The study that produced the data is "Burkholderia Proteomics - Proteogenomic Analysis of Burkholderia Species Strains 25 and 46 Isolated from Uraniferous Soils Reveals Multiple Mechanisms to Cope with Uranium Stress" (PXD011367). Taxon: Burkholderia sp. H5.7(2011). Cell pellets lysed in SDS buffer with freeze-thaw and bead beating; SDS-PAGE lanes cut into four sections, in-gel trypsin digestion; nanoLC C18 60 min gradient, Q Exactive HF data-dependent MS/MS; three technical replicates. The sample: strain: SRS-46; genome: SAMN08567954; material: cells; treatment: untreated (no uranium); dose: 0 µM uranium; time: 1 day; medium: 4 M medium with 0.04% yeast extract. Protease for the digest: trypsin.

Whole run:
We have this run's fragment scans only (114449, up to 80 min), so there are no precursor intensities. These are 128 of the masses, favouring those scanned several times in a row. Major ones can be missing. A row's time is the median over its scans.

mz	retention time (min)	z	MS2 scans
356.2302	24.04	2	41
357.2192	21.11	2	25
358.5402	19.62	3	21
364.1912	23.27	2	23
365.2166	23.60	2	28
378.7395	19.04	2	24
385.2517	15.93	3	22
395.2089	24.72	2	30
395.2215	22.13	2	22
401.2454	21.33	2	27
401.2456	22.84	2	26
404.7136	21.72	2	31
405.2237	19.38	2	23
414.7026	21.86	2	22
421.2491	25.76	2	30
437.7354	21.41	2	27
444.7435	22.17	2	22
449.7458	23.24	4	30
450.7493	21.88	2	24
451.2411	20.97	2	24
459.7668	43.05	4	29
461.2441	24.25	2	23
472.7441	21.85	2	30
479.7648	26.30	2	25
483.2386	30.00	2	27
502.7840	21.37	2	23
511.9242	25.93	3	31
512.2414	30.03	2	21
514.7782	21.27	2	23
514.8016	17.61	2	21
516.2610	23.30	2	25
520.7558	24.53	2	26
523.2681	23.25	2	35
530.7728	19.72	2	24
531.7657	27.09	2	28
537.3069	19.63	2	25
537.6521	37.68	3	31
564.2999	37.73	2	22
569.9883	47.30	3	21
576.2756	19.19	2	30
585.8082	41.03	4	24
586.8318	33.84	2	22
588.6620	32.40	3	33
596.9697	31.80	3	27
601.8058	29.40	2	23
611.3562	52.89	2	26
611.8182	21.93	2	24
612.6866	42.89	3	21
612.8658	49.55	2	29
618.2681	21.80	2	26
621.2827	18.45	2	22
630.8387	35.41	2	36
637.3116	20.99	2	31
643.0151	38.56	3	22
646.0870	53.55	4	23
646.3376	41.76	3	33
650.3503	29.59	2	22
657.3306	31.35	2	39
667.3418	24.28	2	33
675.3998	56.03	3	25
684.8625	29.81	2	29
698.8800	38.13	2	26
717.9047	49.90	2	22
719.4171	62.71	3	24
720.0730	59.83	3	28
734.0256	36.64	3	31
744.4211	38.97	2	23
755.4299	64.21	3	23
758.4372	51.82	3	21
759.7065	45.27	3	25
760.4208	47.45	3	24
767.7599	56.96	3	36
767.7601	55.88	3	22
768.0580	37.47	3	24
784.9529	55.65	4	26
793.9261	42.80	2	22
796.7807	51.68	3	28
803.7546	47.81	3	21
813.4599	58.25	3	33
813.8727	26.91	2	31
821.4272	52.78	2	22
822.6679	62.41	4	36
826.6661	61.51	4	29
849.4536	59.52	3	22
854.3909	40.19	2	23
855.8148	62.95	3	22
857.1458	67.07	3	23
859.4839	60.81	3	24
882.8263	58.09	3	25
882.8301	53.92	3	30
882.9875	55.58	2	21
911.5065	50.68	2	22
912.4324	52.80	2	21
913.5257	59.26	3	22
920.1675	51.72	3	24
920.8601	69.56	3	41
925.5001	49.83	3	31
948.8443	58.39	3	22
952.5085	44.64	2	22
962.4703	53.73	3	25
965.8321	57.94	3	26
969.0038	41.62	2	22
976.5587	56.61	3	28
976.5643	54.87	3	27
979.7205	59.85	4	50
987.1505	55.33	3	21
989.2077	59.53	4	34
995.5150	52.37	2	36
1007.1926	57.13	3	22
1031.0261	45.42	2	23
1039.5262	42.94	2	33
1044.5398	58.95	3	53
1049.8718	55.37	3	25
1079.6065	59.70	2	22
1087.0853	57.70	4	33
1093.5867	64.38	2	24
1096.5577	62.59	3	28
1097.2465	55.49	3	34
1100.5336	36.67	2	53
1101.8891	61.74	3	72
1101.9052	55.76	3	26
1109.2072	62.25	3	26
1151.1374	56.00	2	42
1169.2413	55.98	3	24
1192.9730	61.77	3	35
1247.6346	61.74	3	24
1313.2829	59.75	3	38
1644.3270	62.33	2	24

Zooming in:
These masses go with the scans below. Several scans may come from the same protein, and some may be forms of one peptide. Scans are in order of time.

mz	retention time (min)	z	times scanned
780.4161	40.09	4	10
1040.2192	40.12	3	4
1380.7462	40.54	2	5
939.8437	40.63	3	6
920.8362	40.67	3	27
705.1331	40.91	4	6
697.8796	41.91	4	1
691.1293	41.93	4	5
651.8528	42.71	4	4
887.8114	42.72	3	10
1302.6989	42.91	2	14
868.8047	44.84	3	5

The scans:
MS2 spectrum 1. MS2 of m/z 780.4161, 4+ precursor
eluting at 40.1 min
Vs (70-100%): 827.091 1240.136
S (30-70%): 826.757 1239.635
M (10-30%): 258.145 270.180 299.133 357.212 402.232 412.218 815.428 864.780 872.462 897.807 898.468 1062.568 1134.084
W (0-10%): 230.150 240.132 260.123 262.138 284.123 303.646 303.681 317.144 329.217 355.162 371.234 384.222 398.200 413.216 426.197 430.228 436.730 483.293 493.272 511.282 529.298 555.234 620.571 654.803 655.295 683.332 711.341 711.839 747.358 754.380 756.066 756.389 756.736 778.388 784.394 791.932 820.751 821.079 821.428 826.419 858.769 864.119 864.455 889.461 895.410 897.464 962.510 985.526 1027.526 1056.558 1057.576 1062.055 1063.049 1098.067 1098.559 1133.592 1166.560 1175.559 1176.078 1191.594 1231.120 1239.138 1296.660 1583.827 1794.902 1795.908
Suggested sequence: TASGIVIPDAAAEKPDQGEVLAIGPGKRDDK (90%)
Peak labels: y_6^3 (240.132); b_3 (260.123); y_2 (262.138); b_4-H2O (299.133); b_4 (317.144); a_5 (402.232); b_5-H2O (412.218); b_5 (430.228); y_8^2 (436.730); y_9^2 (493.272); b_6-H2O (511.282); b_6 (529.298); y_15^2 (791.932); y_7 (815.428); y_24^3 (826.419); y_25^3 (864.119); y_8 (872.462); y_17-NH3^2 (889.461); y_9 (985.526); y_20^2 (1062.055); y_24^2 (1239.138); y_17 (1794.902); y_17 iso1 (1795.908)

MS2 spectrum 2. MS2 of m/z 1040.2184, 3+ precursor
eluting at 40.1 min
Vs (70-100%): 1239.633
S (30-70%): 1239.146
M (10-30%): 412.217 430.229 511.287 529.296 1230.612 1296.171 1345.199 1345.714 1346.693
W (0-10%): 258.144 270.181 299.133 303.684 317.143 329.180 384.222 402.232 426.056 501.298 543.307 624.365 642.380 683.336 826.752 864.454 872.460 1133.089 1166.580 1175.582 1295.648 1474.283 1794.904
The same neutral mass as scan 1, at another charge and at about the same time. Recurring here: that scan's b_4, b_5, b_6, y_8, y_17 and y_24^2.
Suggested sequence: TASGIVIPDAAAEKPDQGEVLAIGPGKRDDK (60%); else anything else (40%)
Peak labels: int. EK (258.144); int. GIV (270.181); b_4-H2O (299.133); b_4 (317.143); int. AEK (329.180); a_5 (402.232); b_5-H2O (412.217); b_5 (430.229); a_6 (501.298); b_6-H2O (511.287); b_6 (529.296); b_7-H2O (624.365); b_7 (642.380); y_8 (872.460); y_22^2 (1133.089); y_24-NH3^2 (1230.612); y_24^2 (1239.146); y_26^2 (1345.199); y_17 (1794.904)

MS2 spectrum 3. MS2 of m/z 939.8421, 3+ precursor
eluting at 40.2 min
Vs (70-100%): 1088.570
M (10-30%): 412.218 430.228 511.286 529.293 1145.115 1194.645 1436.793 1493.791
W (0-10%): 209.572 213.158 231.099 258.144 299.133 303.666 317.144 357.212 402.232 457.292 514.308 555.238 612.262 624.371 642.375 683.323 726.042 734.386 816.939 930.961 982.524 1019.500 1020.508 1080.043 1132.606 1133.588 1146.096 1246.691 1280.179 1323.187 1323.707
Suggested sequence: TASGIVIPDAAAEKPDQGE[Carbamidomethyl]VLAIGPGKR (10%); else TASGIVIPDAAAEKPD[Carbamidomethyl]QGEVLAIGPGKR (10%); else TASGIVIPDAAAE[Carbamidomethyl]KPDQGEVLAIGPGKR (10%); else anything else (70%)
Peak labels (top candidate): int. IV (213.158); int. EK (258.144); b_4-H2O (299.133); b_4 (317.144); int. SGIV (357.212); a_5 (402.232); b_5-H2O (412.218); b_5 (430.228); y_4 (457.292); b_6-H2O (511.286); y_5 (514.308); b_6 (529.293); int. PDAAAE (555.238); b_7-H2O (624.371); b_7 (642.375); y_19^2 (982.524); y_21-NH3^2 (1080.043); y_21^2 (1088.570); y_22^2 (1145.115); y_23^2 (1194.645); y_14 (1493.791)

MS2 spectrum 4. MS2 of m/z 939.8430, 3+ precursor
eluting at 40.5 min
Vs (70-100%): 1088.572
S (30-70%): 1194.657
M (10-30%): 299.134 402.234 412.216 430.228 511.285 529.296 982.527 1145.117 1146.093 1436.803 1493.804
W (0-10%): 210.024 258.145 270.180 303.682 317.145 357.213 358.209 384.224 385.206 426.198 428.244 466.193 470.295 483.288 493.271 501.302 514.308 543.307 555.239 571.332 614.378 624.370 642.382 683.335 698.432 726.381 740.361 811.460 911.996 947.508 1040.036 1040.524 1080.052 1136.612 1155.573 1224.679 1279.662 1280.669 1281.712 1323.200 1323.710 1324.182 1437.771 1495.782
Suggested sequence: TASGIVIPDAAAEKPDQGE[Carbamidomethyl]VLAIGPGKR (25%); else TASGIVIPDAAAEKPD[Carbamidomethyl]QGEVLAIGPGKR (5%); else TASGIVIPDAAAEKPDQGEVLAIGPGK[Carbamidomethyl]R (5%); else anything else (65%)
Peak labels (top candidate): int. EK (258.145); int. GIV (270.180); b_4-H2O (299.134); b_4 (317.145); int. SGIV (357.213); a_5 (402.234); b_5-H2O (412.216); int. PDAAA (426.198); b_5 (430.228); a_6 (501.302); b_6-H2O (511.285); y_5 (514.308); b_6 (529.296); int. PDAAAE (555.239); b_7-H2O (624.370); b_7 (642.382); y_7 (698.432); y_15^2 (811.460); y_19^2 (982.527); y_20^2 (1040.036); y_21-NH3^2 (1080.052); y_21^2 (1088.572); y_22-NH3^2 (1136.612); y_22^2 (1145.117); y_23^2 (1194.657); y_12 (1281.712); y_26^2 (1323.200); y_26^2 iso1 (1323.710); y_14 (1493.804)

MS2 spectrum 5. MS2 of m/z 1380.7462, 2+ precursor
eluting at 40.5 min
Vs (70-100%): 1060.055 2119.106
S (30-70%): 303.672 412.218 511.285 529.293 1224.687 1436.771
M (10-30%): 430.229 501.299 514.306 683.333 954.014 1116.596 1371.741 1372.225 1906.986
Against scan 1, the neutral mass is about 358.16 Da lighter. Recurring here: that scan's b_5 and b_6. Shifted by that mass, divided by the ion's charge: that scan's y_8 to 514.306 (y_5 here), y_17 to 1436.771 (y_14 here), y_24^2 to 1060.055 (y_21^2 here).
Suggested sequence: TASGIVIPDAAAEKPDQGEVLAIGPGKR (90%)
Peak labels: b_5-H2O (412.218); b_5 (430.229); a_6 (501.299); b_6-H2O (511.285); y_5 (514.306); b_6 (529.293); y_19^2 (954.014); y_21^2 (1060.055); y_22^2 (1116.596); y_12 (1224.687); precursor-H2O^2 (1371.741); precursor-NH3^2 (1372.225); y_14 (1436.771); y_21 (2119.106)

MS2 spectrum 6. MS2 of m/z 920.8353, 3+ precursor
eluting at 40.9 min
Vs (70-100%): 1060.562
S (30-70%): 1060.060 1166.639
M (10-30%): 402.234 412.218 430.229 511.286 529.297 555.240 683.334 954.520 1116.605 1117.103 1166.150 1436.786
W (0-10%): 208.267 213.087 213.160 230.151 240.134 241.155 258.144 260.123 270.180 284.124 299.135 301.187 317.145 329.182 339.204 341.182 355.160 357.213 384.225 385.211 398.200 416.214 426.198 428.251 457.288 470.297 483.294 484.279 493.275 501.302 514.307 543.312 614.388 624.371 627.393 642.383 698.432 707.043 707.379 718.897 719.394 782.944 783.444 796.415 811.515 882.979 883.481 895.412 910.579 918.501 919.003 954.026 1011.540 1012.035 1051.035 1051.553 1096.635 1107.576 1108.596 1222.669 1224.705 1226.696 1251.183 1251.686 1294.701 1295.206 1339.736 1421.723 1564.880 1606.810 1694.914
Same neutral mass as scan 5, in a different charge state and at about the same time. Recurring here: that scan's b_5, b_6, y_5, y_12, y_14, y_19^2, y_21^2 and y_22^2.
Suggested sequence: TASGIVIPDAAAEKPDQGEVLAIGPGKR (99%)
Peak labels: int. PD (213.087); int. IV (213.160); int. EK-CO (230.151); int. EK-H2O (240.134); int. EK (258.144); b_3 (260.123); int. GIV (270.180); int. PDA (284.124); b_4-H2O (299.135); b_4 (317.145); int. AEK (329.182); int. AIGP (339.204); int. KPD (341.182); int. PDAA (355.160); int. SGIV (357.213); a_5 (402.234); b_5-H2O (412.218); int. PDAAA (426.198); b_5 (430.229); y_4 (457.288); a_6 (501.302); b_6-H2O (511.286); y_5 (514.307); b_6 (529.297); int. PDAAAE (555.240); a_7 (614.388); b_7-H2O (624.371); y_6 (627.393); b_7 (642.383); y_7 (698.432); y_14^2 (718.897); y_14^2 iso1 (719.394); y_15^2 (782.944); y_15^2 iso1 (783.444); y_8 (811.515); y_17^2 (882.979); y_17^2 iso1 (883.481); y_9 (910.579); y_18^2 (918.501); y_18^2 iso1 (919.003); y_19^2 (954.026); y_19^2 iso1 (954.520); y_20^2 (1011.540); y_20^2 iso1 (1012.035); y_21-NH3^2 (1051.553); y_21^2 (1060.060); y_21^2 iso1 (1060.562); y_11 (1096.635); y_22^2 (1116.605); y_22^2 iso1 (1117.103); y_23^2 (1166.150); y_24^2 (1222.669); y_12 (1224.705); y_25^2 (1251.183); y_25^2 iso1 (1251.686); y_26^2 (1294.701); y_13 (1339.736); y_14 (1436.786); y_15 (1564.880)

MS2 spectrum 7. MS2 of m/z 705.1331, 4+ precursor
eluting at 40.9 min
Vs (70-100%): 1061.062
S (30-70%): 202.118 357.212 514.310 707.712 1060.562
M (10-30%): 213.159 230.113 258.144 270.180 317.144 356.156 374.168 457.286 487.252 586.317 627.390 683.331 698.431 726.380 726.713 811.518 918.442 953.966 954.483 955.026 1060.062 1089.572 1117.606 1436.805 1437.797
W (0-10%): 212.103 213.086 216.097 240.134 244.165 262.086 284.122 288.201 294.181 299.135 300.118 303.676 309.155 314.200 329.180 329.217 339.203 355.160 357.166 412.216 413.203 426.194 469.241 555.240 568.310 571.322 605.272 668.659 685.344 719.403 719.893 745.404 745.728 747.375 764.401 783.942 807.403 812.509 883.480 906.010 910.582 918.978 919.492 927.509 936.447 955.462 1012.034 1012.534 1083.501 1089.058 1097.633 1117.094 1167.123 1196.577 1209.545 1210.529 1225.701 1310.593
Suggested sequence: [Carbamidomethyl]-TASGIVIPDAAAEKPDQGEVLAIGPGKR (40%); else anything else (60%)
Peak labels: a_2 (202.118); b_2-H2O (212.103); int. ASG (216.097); b_2 (230.113); int. SGI-H2O (240.134); int. SGI (258.144); int. GIV (270.180); int. PDA (284.122); b_3-H2O (299.135); y_6^2 (314.200); b_3 (317.144); int. AEK (329.180); int. AIGP (339.203); int. PDAA (355.160); b_4-H2O (356.156); int. SGIV (357.212); b_4 (374.168); y_4 (457.286); b_5-H2O (469.241); b_5 (487.252); y_5 (514.310); int. PDAAAE (555.240); b_6-H2O (568.310); b_6 (586.317); y_6 (627.390); y_7 (698.431); y_8 (811.518); y_9 (910.582); b_19^2 (954.483); y_21^2 (1060.062); b_21^2 (1060.562); b_21^2 iso1 (1061.062); y_14 (1436.805); y_14 iso1 (1437.797)

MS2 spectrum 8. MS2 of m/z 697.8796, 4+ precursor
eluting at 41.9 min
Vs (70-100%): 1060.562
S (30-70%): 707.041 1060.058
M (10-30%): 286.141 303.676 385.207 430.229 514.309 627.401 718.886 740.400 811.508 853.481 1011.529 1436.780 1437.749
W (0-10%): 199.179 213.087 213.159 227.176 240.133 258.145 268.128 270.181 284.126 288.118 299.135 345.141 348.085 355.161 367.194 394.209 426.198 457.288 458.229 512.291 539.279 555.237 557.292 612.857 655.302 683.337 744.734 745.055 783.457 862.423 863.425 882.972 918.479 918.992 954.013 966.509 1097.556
Suggested sequence: [Formyl]-TASGIVIPDAAAEKPDQGEVLAIGPGKR (35%); else TAS[Formyl]GIVIPDAAAEKPDQGEVLAIGPGKR (35%); else T[Formyl]ASGIVIPDAAAEKPDQGEVLAIGPGKR (20%); else anything else (10%)
Peak labels (top candidate): int. PD (213.087); int. IV (213.159); int. EK-H2O (240.133); int. EK (258.145); int. GEV-H2O (268.128); int. GIV (270.181); int. PDA (284.126); int. GEV (286.141); b_3 (288.118); b_4 (345.141); int. PDAA (355.161); int. PDAAA (426.198); a_5 (430.229); y_4 (457.288); b_5 (458.229); y_5 (514.309); b_6-H2O (539.279); int. PDAAAE (555.237); b_6 (557.292); y_12^2 (612.857); y_6 (627.401); y_21^3 (707.041); y_14^2 (718.886); y_22^3 (744.734); y_8 (811.508); y_17^2 (882.972); y_19^2 (954.013); y_20^2 (1011.529); y_21^2 (1060.058); y_21^2 iso1 (1060.562); y_14 (1436.780)

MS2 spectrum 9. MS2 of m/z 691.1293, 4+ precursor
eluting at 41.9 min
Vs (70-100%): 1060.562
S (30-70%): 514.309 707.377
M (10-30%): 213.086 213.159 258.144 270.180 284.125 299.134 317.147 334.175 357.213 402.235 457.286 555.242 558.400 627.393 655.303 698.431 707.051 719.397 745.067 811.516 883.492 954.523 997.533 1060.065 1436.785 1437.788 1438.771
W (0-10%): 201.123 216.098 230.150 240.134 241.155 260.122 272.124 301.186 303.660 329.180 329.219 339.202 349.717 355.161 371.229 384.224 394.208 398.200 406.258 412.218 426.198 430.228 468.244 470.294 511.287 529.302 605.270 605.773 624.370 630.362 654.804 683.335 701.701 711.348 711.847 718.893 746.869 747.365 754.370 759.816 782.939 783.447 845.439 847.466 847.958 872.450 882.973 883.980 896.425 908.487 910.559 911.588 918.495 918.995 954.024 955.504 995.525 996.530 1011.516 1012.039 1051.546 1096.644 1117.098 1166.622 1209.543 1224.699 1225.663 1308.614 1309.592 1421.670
Suggested sequence: TASGIVIPDAAAEKPDQGEVLAIGPGKR via the M+1 peak (35%); else TASGIVIPDAAAEKPDQ[Deamidated]GEVLAIGPGKR (20%); else anything else (45%)
Peak labels (top candidate): int. ASG (216.098); int. SGI-H2O (240.134); int. SGI (258.144); b_3 (260.122); int. GIV (270.180); int. AAE (272.124); int. PDA (284.125); b_4-H2O (299.134); b_4 (317.147); int. AEK (329.180); int. AIGP (339.202); y_7^2 (349.717); int. PDAA (355.161); int. SGIV (357.213); a_5 (402.235); y_8^2 (406.258); b_5-H2O (412.218); int. PDAAA (426.198); b_5 (430.228); y_4 (457.286); b_6-H2O (511.287); y_5 (514.309); b_6 (529.302); int. PDAAAE (555.242); b_7-H2O (624.370); y_6 (627.393); y_7 (698.431); y_21^3 (707.051); y_14^2 (718.893); y_14^2 iso1 (719.397); y_15^2 (782.939); y_15^2 iso1 (783.447); y_8 (811.516); y_16^2 (847.466); y_17^2 (882.973); y_18^2 (918.495); y_18^2 iso1 (918.995); y_19^2 (954.024); y_19^2 iso1 (954.523); b_11 (996.530); b_11 iso1 (997.533); y_20^2 (1011.516); y_21-NH3^2 (1051.546); y_21^2 (1060.065); y_21^2 iso1 (1060.562); y_11 (1096.644); y_12 (1224.699); y_14 (1436.785); y_14 iso1 (1437.788)

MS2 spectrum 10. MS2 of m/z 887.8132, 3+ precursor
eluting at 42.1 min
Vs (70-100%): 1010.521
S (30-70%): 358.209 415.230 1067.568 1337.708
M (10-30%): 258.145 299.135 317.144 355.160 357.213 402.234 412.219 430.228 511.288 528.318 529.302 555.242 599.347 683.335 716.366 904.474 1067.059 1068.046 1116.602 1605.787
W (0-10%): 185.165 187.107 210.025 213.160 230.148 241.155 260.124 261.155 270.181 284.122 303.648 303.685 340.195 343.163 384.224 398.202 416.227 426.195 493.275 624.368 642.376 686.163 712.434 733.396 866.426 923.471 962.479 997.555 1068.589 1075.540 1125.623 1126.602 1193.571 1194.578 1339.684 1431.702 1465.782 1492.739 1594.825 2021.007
Suggested sequence: unidentified

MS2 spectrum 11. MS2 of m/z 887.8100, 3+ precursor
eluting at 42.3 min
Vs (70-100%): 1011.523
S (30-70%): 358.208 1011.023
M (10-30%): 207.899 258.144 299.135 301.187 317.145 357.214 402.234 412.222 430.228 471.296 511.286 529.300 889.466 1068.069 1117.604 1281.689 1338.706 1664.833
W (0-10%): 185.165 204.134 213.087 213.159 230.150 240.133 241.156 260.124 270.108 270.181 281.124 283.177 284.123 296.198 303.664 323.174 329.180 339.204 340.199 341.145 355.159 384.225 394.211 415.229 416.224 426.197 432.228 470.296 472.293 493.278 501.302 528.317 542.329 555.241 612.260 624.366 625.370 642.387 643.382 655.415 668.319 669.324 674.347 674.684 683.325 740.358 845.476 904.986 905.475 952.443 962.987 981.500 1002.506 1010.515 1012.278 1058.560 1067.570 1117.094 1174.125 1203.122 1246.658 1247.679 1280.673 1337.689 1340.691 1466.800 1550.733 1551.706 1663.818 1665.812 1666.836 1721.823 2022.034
Suggested sequence: TASGIVIPDAAAEKPDQGE[Carbamidomethyl]VLAIGPGK (35%); else TASGIVIPDAAAEKPD[Carbamidomethyl]QGEVLAIGPGK (15%); else TASGIVIPDAAAE[Carbamidomethyl]KPDQGEVLAIGPGK (15%); else anything else (35%)
Peak labels (top candidate): y_2 (204.134); int. SGI-H2O (240.133); int. SGI (258.144); b_3 (260.124); int. GIV (270.181); y_3-H2O (283.177); int. PDA (284.123); b_4-H2O (299.135); y_3 (301.187); b_4 (317.145); int. AEK (329.180); int. AIGP (339.204); y_4-H2O (340.199); int. PDQ (341.145); int. PDAA (355.159); int. SGIV (357.214); y_4 (358.208); a_5 (402.234); b_5-H2O (412.222); int. PDAAA (426.197); b_5 (430.228); y_5 (471.296); a_6 (501.302); b_6-H2O (511.286); b_6 (529.300); y_6 (542.329); int. PDAAAE (555.241); b_7-H2O (624.366); b_7 (642.387); y_7 (655.415); y_20^2 (1010.515); y_21-NH3^2 (1058.560); b_12 (1067.570); y_26^2 (1280.673); y_13 (1337.689); b_17 (1664.833)

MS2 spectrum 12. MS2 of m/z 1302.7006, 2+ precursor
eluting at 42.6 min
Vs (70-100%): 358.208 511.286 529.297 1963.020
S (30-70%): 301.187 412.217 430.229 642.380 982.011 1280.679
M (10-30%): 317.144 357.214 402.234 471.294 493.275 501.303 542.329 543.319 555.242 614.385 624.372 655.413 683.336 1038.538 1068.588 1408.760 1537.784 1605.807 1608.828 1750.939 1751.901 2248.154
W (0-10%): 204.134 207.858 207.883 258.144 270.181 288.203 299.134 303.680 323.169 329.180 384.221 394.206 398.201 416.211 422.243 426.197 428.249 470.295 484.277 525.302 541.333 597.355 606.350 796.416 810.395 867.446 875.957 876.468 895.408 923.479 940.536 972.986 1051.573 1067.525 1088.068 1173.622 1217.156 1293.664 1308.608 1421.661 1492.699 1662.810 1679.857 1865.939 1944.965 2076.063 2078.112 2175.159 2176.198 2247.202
Relative to scan 5, the neutral mass is about 156.09 Da lighter. Recurring here: that scan's b_5 and b_6. Shifted by that mass, divided by the ion's charge: that scan's y_5 to 358.208 (y_4 here), y_12 to 1068.588 (y_11 here), y_14 to 1280.679 (y_13 here), y_19^2 to 875.957 (y_18^2 here), y_21 to 1963.020 (y_20 here).
Suggested sequence: TASGIVIPDAAAEKPDQGEVLAIGPGK (99%)
Peak labels: y_2 (204.134); int. EK (258.144); int. GIV (270.181); b_4-H2O (299.134); y_3 (301.187); b_4 (317.144); int. AEK (329.180); int. SGIV (357.214); y_4 (358.208); a_5 (402.234); b_5-H2O (412.217); int. PDAAA (426.197); b_5 (430.229); y_5 (471.294); a_6 (501.303); b_6-H2O (511.286); y_6-NH3 (525.302); b_6 (529.297); y_6 (542.329); int. PDAAAE (555.242); a_7 (614.385); b_7-H2O (624.372); b_7 (642.380); y_7 (655.413); y_16-NH3^2 (796.416); y_18-NH3^2 (867.446); y_18^2 (875.957); y_10 (940.536); y_20-H2O^2 (972.986); y_20^2 (982.011); y_21^2 (1038.538); y_11-NH3 (1051.573); y_11 (1068.588); y_22^2 (1088.068); y_13 (1280.679); y_14 (1408.760); y_16 (1608.828); y_18 (1750.939); y_19 (1865.939); y_20-H2O (1944.965); y_20 (1963.020); y_21 (2076.063); y_22 (2175.159); b_23 (2247.202)

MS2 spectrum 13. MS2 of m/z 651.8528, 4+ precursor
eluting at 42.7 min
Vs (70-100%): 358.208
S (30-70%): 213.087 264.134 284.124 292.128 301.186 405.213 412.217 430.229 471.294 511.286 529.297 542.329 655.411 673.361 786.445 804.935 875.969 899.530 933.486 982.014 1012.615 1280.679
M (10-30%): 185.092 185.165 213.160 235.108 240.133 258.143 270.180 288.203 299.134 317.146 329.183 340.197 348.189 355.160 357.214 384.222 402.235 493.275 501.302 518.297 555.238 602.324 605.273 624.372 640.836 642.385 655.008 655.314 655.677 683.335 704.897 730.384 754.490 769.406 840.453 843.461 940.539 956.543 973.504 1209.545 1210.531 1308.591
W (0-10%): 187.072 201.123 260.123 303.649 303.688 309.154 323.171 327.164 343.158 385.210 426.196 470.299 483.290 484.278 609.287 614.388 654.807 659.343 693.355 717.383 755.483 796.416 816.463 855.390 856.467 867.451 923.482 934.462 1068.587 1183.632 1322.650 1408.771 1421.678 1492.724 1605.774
Same neutral mass as scan 12, at another charge and at about the same time. The peaks in common include that scan's y_6, y_7, y_10, y_11, y_13, y_14, y_18^2 and y_20^2.
Suggested sequence: TASGIVIPDAAAEKPDQGEVLAIGPGK (99%)
Peak labels: int. PD-CO (185.092); int. IV-CO (185.165); int. DA (187.072); int. PD (213.087); int. IV (213.160); int. EK-H2O (240.133); int. EK (258.143); b_3 (260.123); int. GIV (270.180); int. PDA (284.124); b_4-H2O (299.134); y_3 (301.186); b_4 (317.146); int. AEK (329.183); y_4-H2O (340.197); int. AAAE (343.158); int. PDAA (355.160); int. SGIV (357.214); y_4 (358.208); a_5 (402.235); b_5-H2O (412.217); int. PDAAA (426.196); b_5 (430.229); y_5 (471.294); a_6 (501.302); b_6-H2O (511.286); b_6 (529.297); y_6 (542.329); int. PDAAAE (555.238); a_7 (614.388); b_7-H2O (624.372); y_13^2 (640.836); b_7 (642.385); y_20^3 (655.008); y_7 (655.411); y_14^2 (704.897); y_8 (754.490); y_15^2 (769.406); y_16-NH3^2 (796.416); y_16^2 (804.935); y_17^2 (840.453); y_18-NH3^2 (867.451); y_18^2 (875.969); y_19^2 (933.486); y_10 (940.539); y_20-NH3^2 (973.504); y_20^2 (982.014); y_11 (1068.587); y_12 (1183.632); y_13 (1280.679); y_14 (1408.771)

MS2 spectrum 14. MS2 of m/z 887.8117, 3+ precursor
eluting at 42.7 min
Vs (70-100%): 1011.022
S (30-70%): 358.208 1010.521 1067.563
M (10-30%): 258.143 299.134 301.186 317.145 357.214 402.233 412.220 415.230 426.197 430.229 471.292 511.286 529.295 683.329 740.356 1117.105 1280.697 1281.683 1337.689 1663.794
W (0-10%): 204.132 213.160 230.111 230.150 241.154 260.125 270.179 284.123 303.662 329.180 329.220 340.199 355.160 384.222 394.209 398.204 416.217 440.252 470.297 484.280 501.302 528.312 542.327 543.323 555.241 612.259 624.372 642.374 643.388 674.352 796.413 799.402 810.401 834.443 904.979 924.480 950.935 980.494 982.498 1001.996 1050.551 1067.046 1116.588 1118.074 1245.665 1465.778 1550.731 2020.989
Suggested sequence: TASGIVIPDAAAEKPDQGE[Carbamidomethyl]VLAIGPGK (30%); else TASGIVIPDAAAEKPD[Carbamidomethyl]QGEVLAIGPGK (25%); else TASGIVIPDAAAE[Carbamidomethyl]KPDQGEVLAIGPGK (5%); else TASGIVIPDAAAEK[Carbamidomethyl]PDQGEVLAIGPGK (5%); else anything else (35%)
Peak labels (top candidate): y_2 (204.132); int. IV (213.160); int. EK-CO (230.150); int. EK (258.143); b_3 (260.125); int. GIV (270.179); int. PDA (284.123); b_4-H2O (299.134); y_3 (301.186); b_4 (317.145); int. AEK (329.180); y_4-H2O (340.199); int. PDAA (355.160); int. SGIV (357.214); y_4 (358.208); a_5 (402.233); b_5-H2O (412.220); int. PDAAA (426.197); b_5 (430.229); y_5 (471.292); a_6 (501.302); b_6-H2O (511.286); b_6 (529.295); y_6 (542.327); int. PDAAAE (555.241); b_7-H2O (624.372); b_7 (642.374); y_20-NH3^2 (1001.996); y_20^2 (1010.521); y_20^2 iso1 (1011.022); y_21^2 (1067.046); b_12 (1067.563); y_22^2 (1116.588); y_26^2 (1280.697); y_13 (1337.689); y_14 (1465.778)

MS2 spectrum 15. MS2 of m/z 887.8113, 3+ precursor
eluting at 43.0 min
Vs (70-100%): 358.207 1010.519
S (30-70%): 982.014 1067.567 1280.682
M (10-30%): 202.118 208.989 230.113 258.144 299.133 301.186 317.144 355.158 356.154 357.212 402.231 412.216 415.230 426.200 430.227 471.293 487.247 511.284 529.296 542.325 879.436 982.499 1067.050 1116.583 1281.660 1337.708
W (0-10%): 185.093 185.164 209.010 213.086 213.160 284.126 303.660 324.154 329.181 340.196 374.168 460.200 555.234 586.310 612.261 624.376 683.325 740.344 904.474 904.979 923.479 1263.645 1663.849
Suggested sequence: TASGIVIPDAAAE[Carbamidomethyl]KPDQGEVLAIGPGK (25%); else TASGIVIPDAAAEK[Carbamidomethyl]PDQGEVLAIGPGK (5%); else anything else (70%)
Peak labels (top candidate): int. PD-CO (185.093); int. IV-CO (185.164); int. PD (213.086); int. IV (213.160); int. SGI (258.144); b_4-H2O (299.133); y_3 (301.186); b_4 (317.144); int. ASGI (329.181); y_4-H2O (340.196); int. PDAA (355.158); int. SGIV (357.212); y_4 (358.207); a_5 (402.231); b_5-H2O (412.216); int. PDAAA (426.200); b_5 (430.227); y_5 (471.293); b_6-H2O (511.284); b_6 (529.296); y_6 (542.325); int. PDAAAE[Carbamidomethyl] (612.261); b_7-H2O (624.376); y_18^2 (904.474); y_18^2 iso1 (904.979); y_20^2 (1010.519); y_21^2 (1067.050); b_12 (1067.567); y_22^2 (1116.583); y_13-NH3 (1263.645); y_13 (1280.682)

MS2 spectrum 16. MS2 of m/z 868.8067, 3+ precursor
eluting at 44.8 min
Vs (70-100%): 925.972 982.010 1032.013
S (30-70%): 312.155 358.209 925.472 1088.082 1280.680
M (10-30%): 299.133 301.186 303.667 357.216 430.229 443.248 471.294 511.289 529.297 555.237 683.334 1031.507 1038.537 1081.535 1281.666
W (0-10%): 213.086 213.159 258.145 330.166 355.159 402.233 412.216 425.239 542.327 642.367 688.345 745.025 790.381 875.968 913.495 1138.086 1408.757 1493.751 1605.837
Same neutral mass as scan 12, at another charge, but 2 min later. Shared peaks include scan 12's y_5, y_6, y_13, y_14, y_18^2, y_20^2, y_21^2 and y_22^2.
Suggested sequence: TASGIVIPDAAAEKPDQGEVLAIGPGK (90%)
Peak labels: int. PD (213.086); int. IV (213.159); int. EK (258.145); b_4-H2O (299.133); y_3 (301.186); int. PDAA (355.159); y_4 (358.209); a_5 (402.233); b_5-H2O (412.216); int. VIPD (425.239); b_5 (430.229); y_5 (471.294); b_6-H2O (511.289); b_6 (529.297); y_6 (542.327); int. PDAAAE (555.237); y_18^2 (875.968); b_19^2 (925.972); y_20^2 (982.010); y_21^2 (1038.537); y_22^2 (1088.082); y_13 (1280.680); y_14 (1408.757)

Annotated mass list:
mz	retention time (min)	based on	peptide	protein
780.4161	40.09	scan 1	TASGIVIPDAAAEKPDQGEVLAIGPGKRDDK	groES
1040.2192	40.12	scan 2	TASGIVIPDAAAEKPDQGEVLAIGPGKRDDK (uncertain)	groES, if the peptide is right
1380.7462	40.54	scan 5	TASGIVIPDAAAEKPDQGEVLAIGPGKR	groES
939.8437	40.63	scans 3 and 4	TASGIVIPDAAAEKPDQGE[Carbamidomethyl]VLAIGPGKR (only a guess)	groES, if the peptide is right
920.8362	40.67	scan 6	TASGIVIPDAAAEKPDQGEVLAIGPGKR	groES
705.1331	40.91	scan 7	[Carbamidomethyl]-TASGIVIPDAAAEKPDQGEVLAIGPGKR (only a guess)	groES, if the peptide is right
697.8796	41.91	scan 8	[Formyl]-TASGIVIPDAAAEKPDQGEVLAIGPGKR (site uncertain)	groES
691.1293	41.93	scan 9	TASGIVIPDAAAEKPDQGEVLAIGPGKR via the M+1 peak (only a guess)	groES, if the peptide is right
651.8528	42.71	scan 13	TASGIVIPDAAAEKPDQGEVLAIGPGK	groES
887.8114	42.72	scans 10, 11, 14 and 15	TASGIVIPDAAAEKPDQGE[Carbamidomethyl]VLAIGPGK (only a guess)	groES, if the peptide is right
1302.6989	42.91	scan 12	TASGIVIPDAAAEKPDQGEVLAIGPGK	groES
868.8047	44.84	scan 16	TASGIVIPDAAAEKPDQGEVLAIGPGK	groES

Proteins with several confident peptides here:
- Scans 1, 5, 6, 8, 12, 13 and 16: 3 peptides of Co-chaperonin GroES (groES, Q9ZFE1, Burkholderia cepacia). These scans cover residues 21-51 of its 97 residues. Scans 2, 3, 4, 7, 9, 11, 14 and 15 may belong here too.